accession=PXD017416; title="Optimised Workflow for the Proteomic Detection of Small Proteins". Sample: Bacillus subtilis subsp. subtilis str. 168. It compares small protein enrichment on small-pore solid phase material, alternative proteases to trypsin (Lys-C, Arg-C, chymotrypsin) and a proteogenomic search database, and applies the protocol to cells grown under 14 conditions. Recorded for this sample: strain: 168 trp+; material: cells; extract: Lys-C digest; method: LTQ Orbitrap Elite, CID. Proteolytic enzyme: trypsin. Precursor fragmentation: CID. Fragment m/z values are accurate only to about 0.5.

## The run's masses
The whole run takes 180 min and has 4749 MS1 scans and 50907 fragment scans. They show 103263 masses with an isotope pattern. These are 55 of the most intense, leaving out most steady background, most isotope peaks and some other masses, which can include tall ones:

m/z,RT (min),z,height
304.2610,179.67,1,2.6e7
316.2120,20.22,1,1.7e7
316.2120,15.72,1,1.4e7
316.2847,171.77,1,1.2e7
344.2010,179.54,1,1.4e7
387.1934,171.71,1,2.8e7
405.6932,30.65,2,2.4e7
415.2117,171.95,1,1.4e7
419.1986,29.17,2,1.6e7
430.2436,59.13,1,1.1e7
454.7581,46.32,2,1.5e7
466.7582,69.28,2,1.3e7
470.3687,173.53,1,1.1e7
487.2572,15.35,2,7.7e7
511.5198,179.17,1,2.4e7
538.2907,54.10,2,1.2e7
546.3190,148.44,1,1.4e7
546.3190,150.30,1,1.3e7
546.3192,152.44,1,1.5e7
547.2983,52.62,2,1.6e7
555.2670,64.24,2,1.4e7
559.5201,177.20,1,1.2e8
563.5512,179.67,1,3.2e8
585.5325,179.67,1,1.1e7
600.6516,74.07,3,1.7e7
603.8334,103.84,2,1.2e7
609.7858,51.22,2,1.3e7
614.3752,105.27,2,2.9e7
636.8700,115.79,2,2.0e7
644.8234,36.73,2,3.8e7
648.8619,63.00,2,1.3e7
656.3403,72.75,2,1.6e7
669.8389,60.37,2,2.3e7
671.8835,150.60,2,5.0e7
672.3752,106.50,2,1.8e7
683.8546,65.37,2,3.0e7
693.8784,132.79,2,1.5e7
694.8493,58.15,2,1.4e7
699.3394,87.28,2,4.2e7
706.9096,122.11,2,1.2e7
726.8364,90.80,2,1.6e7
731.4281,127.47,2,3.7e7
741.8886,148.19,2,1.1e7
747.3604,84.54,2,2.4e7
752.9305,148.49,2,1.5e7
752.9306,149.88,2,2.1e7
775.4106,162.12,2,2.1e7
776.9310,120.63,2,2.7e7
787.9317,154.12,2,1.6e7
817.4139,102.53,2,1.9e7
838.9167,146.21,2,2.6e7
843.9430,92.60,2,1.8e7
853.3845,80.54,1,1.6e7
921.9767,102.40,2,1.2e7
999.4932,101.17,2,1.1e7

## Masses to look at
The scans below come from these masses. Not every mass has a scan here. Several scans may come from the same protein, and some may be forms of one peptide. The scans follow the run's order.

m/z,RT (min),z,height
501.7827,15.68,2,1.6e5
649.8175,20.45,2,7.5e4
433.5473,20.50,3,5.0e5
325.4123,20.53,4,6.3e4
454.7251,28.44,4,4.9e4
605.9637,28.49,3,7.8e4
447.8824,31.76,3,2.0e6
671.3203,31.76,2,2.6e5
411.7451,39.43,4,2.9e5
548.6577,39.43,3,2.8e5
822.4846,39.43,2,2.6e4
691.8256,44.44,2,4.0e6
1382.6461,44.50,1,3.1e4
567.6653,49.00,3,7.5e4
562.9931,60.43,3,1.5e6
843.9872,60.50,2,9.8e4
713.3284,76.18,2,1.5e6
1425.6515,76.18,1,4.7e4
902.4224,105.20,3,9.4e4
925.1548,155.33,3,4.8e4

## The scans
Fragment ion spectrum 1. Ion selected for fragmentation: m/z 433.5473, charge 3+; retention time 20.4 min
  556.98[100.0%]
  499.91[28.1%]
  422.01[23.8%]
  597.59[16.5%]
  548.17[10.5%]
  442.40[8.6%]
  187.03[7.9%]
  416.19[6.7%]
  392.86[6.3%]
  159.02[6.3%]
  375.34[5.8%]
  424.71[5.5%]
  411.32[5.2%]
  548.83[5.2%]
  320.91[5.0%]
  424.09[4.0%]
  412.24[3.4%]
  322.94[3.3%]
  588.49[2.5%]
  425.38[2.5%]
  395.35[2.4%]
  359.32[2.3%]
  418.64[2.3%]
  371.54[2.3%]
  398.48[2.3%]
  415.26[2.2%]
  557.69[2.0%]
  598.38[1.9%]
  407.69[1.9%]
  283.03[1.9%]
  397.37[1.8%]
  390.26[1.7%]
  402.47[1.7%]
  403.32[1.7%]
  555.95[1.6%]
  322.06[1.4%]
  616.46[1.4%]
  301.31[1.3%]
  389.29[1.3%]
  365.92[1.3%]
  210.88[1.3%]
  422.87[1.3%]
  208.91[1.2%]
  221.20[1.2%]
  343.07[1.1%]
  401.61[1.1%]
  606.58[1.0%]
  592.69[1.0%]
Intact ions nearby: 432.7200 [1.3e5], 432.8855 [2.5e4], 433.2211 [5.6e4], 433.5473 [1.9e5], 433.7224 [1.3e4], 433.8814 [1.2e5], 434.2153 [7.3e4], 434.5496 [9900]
Ion assignments: 392.86 is y6++, 499.91 is y8++, 556.98 is y9++, 187.03 is b2, 159.02 is a2, 442.40 is y7++ or b8++, 548.17 is y9-H2O++ or y9-NH3++
Plausible peptides: {"DANDVC(+57.02)AHIRK": "firm"}
Protein: Triosephosphate isomerase (tpiA, P27876)

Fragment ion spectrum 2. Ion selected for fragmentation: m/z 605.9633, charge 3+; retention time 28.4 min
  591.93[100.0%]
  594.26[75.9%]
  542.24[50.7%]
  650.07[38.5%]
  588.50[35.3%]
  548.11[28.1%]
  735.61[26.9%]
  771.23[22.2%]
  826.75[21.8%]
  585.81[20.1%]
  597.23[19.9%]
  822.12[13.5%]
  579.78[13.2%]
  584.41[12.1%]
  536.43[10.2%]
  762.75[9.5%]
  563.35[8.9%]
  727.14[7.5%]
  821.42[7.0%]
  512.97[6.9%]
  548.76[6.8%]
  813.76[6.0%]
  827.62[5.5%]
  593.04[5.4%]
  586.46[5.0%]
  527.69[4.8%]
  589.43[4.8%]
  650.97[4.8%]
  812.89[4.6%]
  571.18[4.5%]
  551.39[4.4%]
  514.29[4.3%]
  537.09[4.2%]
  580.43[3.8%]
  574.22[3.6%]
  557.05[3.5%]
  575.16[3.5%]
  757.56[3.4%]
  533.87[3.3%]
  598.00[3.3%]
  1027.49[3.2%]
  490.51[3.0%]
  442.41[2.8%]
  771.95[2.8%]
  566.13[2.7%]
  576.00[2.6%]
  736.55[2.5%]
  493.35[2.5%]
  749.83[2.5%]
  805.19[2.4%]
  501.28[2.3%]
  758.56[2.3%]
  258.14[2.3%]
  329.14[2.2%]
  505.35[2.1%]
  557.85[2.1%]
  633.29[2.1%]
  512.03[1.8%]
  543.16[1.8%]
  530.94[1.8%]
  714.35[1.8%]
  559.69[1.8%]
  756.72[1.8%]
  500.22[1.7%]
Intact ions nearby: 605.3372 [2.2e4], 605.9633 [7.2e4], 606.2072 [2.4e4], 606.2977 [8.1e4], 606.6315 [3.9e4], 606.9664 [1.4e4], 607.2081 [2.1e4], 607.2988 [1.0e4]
Ion assignments: 591.93 is y10++, 650.07 is y11++, 735.61 is y12++, 771.23 is y13++, 821.42 is y14++, 633.29 is b6, 597.23 is b11++, 757.56 is b14++, 536.43 is y4-NH3, 258.14 is b3-H2O, 329.14 is b4-H2O, 501.28 is b5-NH3, 548.11 is y14+++ or y9-H2O++, 826.75 is b15-H2O++ or b15-NH3++
Plausible peptides: {"SSTAK(+43.01)DANDVC(+57.02)AHIRK": "good"}
Protein: Triosephosphate isomerase (tpiA, P27876)

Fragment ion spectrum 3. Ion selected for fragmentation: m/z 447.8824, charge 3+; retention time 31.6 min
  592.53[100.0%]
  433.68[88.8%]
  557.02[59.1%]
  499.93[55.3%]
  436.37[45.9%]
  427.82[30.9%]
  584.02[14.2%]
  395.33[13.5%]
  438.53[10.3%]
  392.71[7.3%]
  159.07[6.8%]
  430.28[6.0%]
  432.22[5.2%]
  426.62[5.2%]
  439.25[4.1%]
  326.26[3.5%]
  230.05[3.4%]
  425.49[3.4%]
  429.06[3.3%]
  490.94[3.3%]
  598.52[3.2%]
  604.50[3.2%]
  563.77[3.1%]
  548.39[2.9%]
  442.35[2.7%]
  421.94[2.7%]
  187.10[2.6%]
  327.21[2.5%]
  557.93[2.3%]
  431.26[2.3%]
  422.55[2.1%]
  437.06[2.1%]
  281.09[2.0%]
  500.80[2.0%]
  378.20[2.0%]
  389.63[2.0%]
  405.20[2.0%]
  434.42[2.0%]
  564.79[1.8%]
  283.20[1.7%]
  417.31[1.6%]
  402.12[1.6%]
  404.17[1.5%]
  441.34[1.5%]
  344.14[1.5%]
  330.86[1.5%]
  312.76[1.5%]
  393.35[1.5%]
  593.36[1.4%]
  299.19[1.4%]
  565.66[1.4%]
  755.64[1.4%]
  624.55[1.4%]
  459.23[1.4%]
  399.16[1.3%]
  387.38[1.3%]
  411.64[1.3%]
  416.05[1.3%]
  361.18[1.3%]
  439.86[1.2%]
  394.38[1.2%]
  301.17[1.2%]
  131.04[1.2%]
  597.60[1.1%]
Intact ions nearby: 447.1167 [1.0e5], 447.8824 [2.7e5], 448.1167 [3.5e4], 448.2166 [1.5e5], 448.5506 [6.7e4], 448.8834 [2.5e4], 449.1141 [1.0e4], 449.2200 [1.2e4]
Relative to scan 1, this peptide measures about 43.01 Da heavier. The peaks in common include scan 1's y6++, y8++ and y9++. Moved by the same mass: that scan's b2 to 230.05.
Ion assignments: 392.71 is y6++, 499.93 is y8++, 557.02 is y9++, 592.53 is y10++, 159.07 is b1, 230.05 is b2, 598.52 is b10++, 395.33 is b7++ or y10+++
Plausible peptides: {"(+43.01)-DANDVC(+57.02)AHIRK": "fair"}
Protein: Triosephosphate isomerase (tpiA, P27876), if the peptide is right

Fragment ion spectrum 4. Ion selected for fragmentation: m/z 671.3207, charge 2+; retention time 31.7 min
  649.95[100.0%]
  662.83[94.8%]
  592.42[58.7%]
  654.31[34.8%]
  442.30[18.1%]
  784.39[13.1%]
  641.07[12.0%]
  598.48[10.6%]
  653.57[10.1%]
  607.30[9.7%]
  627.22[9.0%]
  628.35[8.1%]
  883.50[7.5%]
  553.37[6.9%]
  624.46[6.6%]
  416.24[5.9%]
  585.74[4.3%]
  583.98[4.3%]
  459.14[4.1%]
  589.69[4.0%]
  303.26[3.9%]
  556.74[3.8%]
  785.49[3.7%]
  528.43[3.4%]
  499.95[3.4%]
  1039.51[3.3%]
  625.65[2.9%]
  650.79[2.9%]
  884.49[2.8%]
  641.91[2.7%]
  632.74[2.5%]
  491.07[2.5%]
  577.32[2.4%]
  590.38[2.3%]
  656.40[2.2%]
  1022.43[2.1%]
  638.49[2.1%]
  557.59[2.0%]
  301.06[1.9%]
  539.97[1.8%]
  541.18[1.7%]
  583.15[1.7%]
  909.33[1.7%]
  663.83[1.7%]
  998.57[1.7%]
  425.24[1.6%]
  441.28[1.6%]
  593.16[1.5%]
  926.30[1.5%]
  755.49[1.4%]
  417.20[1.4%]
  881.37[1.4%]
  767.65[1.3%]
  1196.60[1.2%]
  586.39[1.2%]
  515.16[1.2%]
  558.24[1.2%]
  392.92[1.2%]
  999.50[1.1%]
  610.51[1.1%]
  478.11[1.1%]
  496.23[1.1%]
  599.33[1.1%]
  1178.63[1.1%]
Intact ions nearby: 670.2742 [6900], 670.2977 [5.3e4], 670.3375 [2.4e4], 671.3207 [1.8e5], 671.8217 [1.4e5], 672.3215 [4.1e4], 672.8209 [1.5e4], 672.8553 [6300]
Ion assignments: 303.26 is y2, 416.24 is y3, 553.37 is y4, 624.46 is y5, 784.39 is y6, 883.50 is y7, 442.30 is y7++, 499.95 is y8++, 556.74 is y9++, 592.42 is y10++, 459.14 is b4, 558.24 is b5, 926.30 is b8, 1039.51 is b9, 598.48 is b10++, 607.30 is y5-NH3, 1022.43 is b9-NH3, 417.20 is y3 M+1, 625.65 is y5 M+1, 785.49 is y6 M+1, 884.49 is y7 M+1
Plausible peptides: {"(+43.01)-DANDVC(+57.02)AHIRK": "good"}
Protein: Triosephosphate isomerase (tpiA, P27876)

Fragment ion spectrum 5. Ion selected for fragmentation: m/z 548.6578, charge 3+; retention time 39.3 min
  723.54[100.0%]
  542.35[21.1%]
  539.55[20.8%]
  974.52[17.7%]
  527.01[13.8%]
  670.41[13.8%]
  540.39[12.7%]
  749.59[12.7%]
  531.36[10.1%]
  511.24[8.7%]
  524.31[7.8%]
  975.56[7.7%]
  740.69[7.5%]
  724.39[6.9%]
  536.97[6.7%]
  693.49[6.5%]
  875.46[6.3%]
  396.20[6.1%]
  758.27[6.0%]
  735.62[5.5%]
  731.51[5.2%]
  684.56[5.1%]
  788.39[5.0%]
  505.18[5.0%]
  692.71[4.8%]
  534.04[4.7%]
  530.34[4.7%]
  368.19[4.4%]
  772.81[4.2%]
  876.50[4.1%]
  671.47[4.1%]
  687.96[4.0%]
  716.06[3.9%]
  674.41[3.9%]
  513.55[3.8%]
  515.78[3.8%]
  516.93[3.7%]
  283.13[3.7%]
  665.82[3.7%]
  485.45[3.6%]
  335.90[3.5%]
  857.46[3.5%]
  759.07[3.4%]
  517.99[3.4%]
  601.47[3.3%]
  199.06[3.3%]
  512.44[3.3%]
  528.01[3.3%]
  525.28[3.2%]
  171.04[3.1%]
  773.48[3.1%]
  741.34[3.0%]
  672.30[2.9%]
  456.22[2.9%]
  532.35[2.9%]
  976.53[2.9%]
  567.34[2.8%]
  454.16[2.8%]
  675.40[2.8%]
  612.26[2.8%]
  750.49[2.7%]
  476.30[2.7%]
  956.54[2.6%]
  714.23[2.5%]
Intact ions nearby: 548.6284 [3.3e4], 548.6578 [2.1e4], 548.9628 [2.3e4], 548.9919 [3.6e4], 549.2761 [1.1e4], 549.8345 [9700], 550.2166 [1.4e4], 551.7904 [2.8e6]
Ion assignments: 542.35 is y5, 670.41 is y6, 567.34 is y11++, 687.96 is y13++, 674.41 is b5, 731.51 is b6, 788.39 is b7, 875.46 is b8, 974.52 is b9, 749.59 is b14++, 524.31 is y5-H2O, 857.46 is b8-H2O, 956.54 is b9-H2O, 511.24 is b4 or y14+++, 671.47 is y6 M+1, 876.50 is b8 M+1, 975.56 is b9 M+1
Plausible peptides: {"LRIQYGGSVKPANIK": "firm"}
Protein: Triosephosphate isomerase (tpiA, P27876)

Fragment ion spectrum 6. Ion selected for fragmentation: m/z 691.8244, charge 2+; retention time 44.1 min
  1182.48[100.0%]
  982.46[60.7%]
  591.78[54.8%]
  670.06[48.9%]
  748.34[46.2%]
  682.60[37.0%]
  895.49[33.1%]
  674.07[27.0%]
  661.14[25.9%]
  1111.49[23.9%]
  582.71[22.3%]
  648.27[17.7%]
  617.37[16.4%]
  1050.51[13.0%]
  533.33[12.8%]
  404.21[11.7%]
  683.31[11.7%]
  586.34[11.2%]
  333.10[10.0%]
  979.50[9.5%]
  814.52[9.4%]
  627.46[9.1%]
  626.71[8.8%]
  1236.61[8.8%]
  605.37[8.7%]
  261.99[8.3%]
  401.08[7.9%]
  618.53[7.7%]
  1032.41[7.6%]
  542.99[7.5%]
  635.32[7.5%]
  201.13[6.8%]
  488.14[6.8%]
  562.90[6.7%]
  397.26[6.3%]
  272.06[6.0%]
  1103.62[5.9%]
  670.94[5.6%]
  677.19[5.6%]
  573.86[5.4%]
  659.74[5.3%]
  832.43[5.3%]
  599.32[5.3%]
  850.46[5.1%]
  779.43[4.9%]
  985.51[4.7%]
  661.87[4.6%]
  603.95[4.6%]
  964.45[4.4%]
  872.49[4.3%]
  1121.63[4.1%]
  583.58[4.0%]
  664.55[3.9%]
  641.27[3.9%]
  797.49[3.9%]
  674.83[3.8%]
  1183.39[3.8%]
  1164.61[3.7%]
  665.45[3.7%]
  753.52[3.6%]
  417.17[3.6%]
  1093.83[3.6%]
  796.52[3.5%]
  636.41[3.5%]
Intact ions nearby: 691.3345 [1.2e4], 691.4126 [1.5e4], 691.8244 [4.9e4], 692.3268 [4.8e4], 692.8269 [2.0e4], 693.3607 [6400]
Ion assignments: 261.99 is y2, 333.10 is y3, 404.21 is y4, 533.33 is y5, 661.14 is y6, 748.34 is y7, 895.49 is y8, 982.46 is y9, 1111.49 is y10, 1182.48 is y11, 591.78 is y11++, 641.27 is y12++, 201.13 is b2, 272.06 is b3, 401.08 is b4, 488.14 is b5, 635.32 is b6, 850.46 is b8, 979.50 is b9, 1050.51 is b10, 1121.63 is b11, 1236.61 is b12, 964.45 is y9-H2O, 1164.61 is y11-H2O, 617.37 is b6-H2O, 832.43 is b8-H2O, 1032.41 is b10-H2O, 1103.62 is b11-H2O, 682.60 is prec-H2O++, 618.53 is b6-H2O M+1, 636.41 is b6 M+1, 1183.39 is y11 M+1
Plausible peptides: {"TVAESFSQEAADK": "firm"}
Protein: Triosephosphate isomerase (tpiA, P27876)

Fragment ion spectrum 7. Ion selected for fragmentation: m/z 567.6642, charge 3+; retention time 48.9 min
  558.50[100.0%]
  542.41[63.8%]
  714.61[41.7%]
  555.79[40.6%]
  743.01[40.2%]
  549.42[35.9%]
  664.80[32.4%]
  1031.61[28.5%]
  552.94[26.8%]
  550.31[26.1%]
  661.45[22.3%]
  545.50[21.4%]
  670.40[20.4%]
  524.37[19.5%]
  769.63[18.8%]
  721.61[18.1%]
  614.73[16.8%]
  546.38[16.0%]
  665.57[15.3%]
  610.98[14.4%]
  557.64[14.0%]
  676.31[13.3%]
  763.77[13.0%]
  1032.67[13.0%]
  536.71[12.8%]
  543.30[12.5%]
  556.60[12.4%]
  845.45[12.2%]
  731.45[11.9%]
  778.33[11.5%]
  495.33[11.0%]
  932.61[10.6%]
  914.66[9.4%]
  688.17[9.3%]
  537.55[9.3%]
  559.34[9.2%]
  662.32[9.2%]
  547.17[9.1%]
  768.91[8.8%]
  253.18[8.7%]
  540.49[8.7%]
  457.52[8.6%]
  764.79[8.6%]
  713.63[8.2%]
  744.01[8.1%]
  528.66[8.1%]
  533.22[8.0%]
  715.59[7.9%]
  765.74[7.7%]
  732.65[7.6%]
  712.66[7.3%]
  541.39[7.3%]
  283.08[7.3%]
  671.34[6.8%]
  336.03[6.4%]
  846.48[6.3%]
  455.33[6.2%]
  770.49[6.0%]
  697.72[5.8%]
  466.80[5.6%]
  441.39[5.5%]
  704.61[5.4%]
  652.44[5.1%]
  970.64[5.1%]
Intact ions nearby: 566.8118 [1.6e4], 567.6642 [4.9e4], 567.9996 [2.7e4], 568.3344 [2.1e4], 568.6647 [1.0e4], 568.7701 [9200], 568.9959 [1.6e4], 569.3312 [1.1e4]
Relative to scan 5, the neutral mass is about 57.02 Da heavier. Recurring here: scan 5's y5, y6 and y13++. Moved by the same mass, divided by the ion's charge: that scan's b5 to 731.45, b7 to 845.45, b8 to 932.61, b9 to 1031.61, b14++ to 778.33.
Ion assignments: 542.41 is y5, 670.40 is y6, 336.03 is y6++, 769.63 is y7, 457.52 is y9++, 970.64 is y10, 688.17 is y13++, 731.45 is b5, 845.45 is b7, 932.61 is b8, 466.80 is b8++, 1031.61 is b9, 664.80 is b12++, 721.61 is b13++, 778.33 is b14++, 524.37 is y5-H2O, 652.44 is y6-H2O, 558.50 is y11-H2O++, 712.66 is b13-H2O++, 543.30 is y5 M+1, 671.34 is y6 M+1, 846.48 is b7 M+1, 1032.67 is b9 M+1
Plausible peptides: {"(+57.02)-LRIQYGGSVKPANIK": "fair"}
Protein: Triosephosphate isomerase (tpiA, P27876), if the peptide is right

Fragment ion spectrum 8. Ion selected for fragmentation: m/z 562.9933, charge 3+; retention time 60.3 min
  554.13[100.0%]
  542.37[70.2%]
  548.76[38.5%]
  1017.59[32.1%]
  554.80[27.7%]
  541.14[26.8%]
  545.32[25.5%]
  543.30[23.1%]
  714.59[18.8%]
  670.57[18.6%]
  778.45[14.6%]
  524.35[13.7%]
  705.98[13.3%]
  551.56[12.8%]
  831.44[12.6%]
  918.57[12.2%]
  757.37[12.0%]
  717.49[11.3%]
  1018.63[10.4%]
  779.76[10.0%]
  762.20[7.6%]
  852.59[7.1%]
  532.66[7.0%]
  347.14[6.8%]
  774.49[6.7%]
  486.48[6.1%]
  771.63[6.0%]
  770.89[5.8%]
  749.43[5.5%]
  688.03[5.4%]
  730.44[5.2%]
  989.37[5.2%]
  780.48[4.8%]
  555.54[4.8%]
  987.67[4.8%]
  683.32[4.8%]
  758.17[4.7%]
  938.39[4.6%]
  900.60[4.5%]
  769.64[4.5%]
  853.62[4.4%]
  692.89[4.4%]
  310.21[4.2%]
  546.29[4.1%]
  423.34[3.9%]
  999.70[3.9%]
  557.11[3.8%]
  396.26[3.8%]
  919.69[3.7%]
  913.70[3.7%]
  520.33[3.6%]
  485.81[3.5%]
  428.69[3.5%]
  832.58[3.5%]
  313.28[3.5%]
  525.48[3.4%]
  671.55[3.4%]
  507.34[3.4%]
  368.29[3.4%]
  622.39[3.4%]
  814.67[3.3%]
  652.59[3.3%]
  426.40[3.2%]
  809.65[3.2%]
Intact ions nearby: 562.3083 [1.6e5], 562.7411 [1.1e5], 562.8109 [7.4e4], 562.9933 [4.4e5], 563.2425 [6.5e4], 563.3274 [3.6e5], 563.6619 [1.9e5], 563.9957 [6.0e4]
Relative to scan 5, the neutral mass is about 43.01 Da heavier. Shared peaks include scan 5's y5, y6 and y13++. Shifted by that mass: scan 5's b5 to 717.49, b6 to 774.49, b7 to 831.44, b8 to 918.57, b9 to 1017.59.
Ion assignments: 542.37 is y5, 670.57 is y6, 769.64 is y7, 913.70 is y9, 485.81 is y10++, 688.03 is y13++, 313.28 is b2, 426.40 is b3, 717.49 is b5, 774.49 is b6, 831.44 is b7, 918.57 is b8, 1017.59 is b9, 714.59 is b13++, 524.35 is y5-H2O, 525.48 is y5-H2O M+1, 543.30 is y5 M+1, 671.55 is y6 M+1, 832.58 is b7 M+1, 919.69 is b8 M+1, 1018.63 is b9 M+1
Plausible peptides: {"(+43.01)-LRIQYGGSVKPANIK": "good"}
Protein: Triosephosphate isomerase (tpiA, P27876)

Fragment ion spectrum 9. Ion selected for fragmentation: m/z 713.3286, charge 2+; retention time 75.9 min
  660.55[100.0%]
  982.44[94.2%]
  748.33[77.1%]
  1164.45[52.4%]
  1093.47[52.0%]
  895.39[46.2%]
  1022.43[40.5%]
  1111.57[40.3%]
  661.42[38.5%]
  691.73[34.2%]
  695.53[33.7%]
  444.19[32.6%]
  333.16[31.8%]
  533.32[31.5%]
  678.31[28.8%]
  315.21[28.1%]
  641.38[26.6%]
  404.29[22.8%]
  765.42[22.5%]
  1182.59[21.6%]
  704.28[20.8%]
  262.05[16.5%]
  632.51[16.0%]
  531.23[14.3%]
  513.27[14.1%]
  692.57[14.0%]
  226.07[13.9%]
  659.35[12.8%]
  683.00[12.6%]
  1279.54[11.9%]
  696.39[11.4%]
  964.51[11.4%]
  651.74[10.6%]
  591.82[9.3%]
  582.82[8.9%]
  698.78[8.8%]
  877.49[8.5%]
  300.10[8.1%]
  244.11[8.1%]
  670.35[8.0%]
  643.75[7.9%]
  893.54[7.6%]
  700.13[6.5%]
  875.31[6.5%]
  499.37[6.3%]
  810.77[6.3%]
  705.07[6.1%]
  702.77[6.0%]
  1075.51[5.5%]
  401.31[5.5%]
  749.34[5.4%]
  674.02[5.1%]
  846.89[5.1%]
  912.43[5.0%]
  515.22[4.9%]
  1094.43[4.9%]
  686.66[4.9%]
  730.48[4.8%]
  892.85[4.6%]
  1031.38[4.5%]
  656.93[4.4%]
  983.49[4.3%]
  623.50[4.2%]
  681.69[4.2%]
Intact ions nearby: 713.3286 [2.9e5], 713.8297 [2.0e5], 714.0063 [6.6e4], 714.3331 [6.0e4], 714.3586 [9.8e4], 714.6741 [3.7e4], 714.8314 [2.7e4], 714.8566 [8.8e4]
Relative to scan 6, this peptide measures about 43.01 Da heavier. The peaks in common include that scan's y5, y7, y8, y9, y10, y11, y11++ and y12++. Shifted by that mass: scan 6's b2 to 244.11, b3 to 315.21, b4 to 444.19, b5 to 531.23, b6 to 678.31.
Ion assignments: 262.05 is y2, 333.16 is y3, 404.29 is y4, 533.32 is y5, 748.33 is y7, 895.39 is y8, 982.44 is y9, 1111.57 is y10, 1182.59 is y11, 591.82 is y11++, 641.38 is y12++, 244.11 is b2, 315.21 is b3, 444.19 is b4, 531.23 is b5, 678.31 is b6, 765.42 is b7, 893.54 is b8, 1022.43 is b9, 1093.47 is b10, 1164.45 is b11, 1279.54 is b12, 515.22 is y5-H2O, 877.49 is y8-H2O, 964.51 is y9-H2O, 632.51 is y12-H2O++, 226.07 is b2-H2O, 513.27 is b5-H2O, 875.31 is b8-H2O, 1075.51 is b10-H2O, 704.28 is prec-H2O++, 749.34 is y7 M+1, 983.49 is y9 M+1
Plausible peptides: {"(+43.01)-TVAESFSQEAADK": "good"}
Protein: Triosephosphate isomerase (tpiA, P27876)

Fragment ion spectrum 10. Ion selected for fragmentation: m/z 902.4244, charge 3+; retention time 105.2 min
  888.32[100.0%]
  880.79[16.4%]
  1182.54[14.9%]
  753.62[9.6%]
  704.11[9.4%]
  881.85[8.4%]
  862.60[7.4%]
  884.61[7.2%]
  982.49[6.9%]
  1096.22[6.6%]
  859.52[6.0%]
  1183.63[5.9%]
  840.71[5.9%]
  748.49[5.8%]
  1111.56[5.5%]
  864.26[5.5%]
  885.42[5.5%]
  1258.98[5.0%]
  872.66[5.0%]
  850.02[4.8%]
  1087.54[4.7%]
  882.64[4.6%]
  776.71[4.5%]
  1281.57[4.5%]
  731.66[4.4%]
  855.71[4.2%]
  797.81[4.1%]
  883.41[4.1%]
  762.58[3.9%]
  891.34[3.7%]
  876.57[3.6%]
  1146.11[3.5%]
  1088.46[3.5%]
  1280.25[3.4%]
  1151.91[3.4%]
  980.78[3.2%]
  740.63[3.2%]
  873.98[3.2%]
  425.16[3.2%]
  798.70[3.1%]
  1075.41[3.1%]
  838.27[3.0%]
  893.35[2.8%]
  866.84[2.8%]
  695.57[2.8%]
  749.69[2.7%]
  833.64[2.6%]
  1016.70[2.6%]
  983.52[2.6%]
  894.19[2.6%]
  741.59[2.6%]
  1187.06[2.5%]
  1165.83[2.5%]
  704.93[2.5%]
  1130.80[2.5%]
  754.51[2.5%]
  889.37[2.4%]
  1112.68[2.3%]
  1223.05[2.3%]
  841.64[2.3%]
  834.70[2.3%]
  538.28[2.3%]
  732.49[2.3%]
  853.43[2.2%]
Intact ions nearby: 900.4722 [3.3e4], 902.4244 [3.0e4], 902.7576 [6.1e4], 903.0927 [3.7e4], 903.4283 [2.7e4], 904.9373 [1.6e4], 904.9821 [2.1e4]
Against scan 9, this peptide measures about 1279.61 Da heavier. The peaks in common include that scan's y9, y10 and y11.
Ion assignments: 982.49 is y9, 1111.56 is y10, 1182.54 is y11, 1281.57 is y12, 1096.22 is y19++, 862.60 is b15++, 1187.06 is b21++, 1280.25 is b23++, 704.11 is b12-H2O++, 753.62 is b13-H2O++, 983.52 is y9 M+1, 1112.68 is y10 M+1, 1183.63 is y11 M+1
Plausible peptides: {"DANDVC(+57.02)AHIRK(+43.01)TVAESFSQEAADK": "fair", "(+43.01)-DANDVC(+57.02)AHIRKTVAESFSQEAADK": "speculative"}
Same sequence; the site is what is uncertain.
Protein: Triosephosphate isomerase (tpiA, P27876)

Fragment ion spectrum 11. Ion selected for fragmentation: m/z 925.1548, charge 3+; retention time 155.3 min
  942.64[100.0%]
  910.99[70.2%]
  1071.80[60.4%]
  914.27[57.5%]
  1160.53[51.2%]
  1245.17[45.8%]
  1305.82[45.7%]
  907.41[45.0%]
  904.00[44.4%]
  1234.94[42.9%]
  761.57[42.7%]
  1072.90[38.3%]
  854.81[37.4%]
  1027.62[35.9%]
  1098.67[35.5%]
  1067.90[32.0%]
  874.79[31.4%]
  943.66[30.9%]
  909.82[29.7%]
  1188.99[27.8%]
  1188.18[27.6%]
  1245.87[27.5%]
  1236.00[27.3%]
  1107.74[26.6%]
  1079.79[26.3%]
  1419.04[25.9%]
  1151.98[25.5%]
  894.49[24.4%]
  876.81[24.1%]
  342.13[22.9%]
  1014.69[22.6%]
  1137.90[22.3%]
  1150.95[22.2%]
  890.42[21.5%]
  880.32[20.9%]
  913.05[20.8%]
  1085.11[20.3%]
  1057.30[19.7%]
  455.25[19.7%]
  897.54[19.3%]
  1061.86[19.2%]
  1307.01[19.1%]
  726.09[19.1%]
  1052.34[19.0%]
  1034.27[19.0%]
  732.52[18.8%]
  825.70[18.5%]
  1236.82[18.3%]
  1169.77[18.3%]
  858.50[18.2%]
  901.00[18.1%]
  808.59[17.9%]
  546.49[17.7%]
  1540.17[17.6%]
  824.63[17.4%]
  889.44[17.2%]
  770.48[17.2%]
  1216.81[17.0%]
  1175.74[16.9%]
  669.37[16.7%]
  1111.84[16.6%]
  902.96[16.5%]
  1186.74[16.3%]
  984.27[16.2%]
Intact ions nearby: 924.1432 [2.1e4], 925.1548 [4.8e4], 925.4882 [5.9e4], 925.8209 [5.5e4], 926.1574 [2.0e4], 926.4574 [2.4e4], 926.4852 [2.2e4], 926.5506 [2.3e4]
Ion assignments: 546.49 is y6, 732.52 is y7, 942.64 is y9, 1071.80 is y10, 1305.82 is y12, 1052.34 is y20++, 1160.53 is y22++, 1245.17 is y24++, 455.25 is b5, 1027.62 is b10, 1098.67 is b11, 1169.77 is b12, 770.48 is b16++, 1107.74 is y21-H2O++, 726.09 is b15-H2O++, 761.57 is b16-H2O++, 1216.81 is y23++ or y11-H2O, 1234.94 is y11 or b24++, 943.66 is y9 M+1, 1072.90 is y10 M+1, 1307.01 is y12 M+1
Plausible peptides: {"(+43.01)-GLAGLSEEQVAASVIAYEPIWAIGTGK": "good"}
Protein: Triosephosphate isomerase (tpiA, P27876)

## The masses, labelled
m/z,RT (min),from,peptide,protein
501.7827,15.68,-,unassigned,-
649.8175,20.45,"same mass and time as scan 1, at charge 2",DANDVC(+57.02)AHIRK,tpiA
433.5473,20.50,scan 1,DANDVC(+57.02)AHIRK,tpiA
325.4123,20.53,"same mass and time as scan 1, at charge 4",DANDVC(+57.02)AHIRK,tpiA
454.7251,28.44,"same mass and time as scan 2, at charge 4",SSTAK(+43.01)DANDVC(+57.02)AHIRK,tpiA
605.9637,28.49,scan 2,SSTAK(+43.01)DANDVC(+57.02)AHIRK,tpiA
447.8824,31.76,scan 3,(+43.01)-DANDVC(+57.02)AHIRK (uncertain),"tpiA, if the peptide is right"
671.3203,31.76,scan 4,(+43.01)-DANDVC(+57.02)AHIRK,tpiA
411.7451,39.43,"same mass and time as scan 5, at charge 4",LRIQYGGSVKPANIK,tpiA
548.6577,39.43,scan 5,LRIQYGGSVKPANIK,tpiA
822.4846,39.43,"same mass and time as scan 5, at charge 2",LRIQYGGSVKPANIK,tpiA
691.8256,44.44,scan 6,TVAESFSQEAADK,tpiA
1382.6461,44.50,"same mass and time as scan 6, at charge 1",TVAESFSQEAADK,tpiA
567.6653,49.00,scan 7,(+57.02)-LRIQYGGSVKPANIK (uncertain),"tpiA, if the peptide is right"
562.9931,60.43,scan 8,(+43.01)-LRIQYGGSVKPANIK,tpiA
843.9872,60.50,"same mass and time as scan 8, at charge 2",(+43.01)-LRIQYGGSVKPANIK,tpiA
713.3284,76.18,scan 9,(+43.01)-TVAESFSQEAADK,tpiA
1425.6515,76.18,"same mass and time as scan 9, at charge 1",(+43.01)-TVAESFSQEAADK,tpiA
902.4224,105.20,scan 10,DANDVC(+57.02)AHIRK(+43.01)TVAESFSQEAADK (site uncertain),tpiA
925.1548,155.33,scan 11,(+43.01)-GLAGLSEEQVAASVIAYEPIWAIGTGK,tpiA

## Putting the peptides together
- Scans 1, 2, 4, 5, 6, 8, 9, 10 and 11: 6 peptides of Triosephosphate isomerase (tpiA, P27876). These scans cover residues 150-220 of its 253 residues. Scans 3 and 7 may belong here too.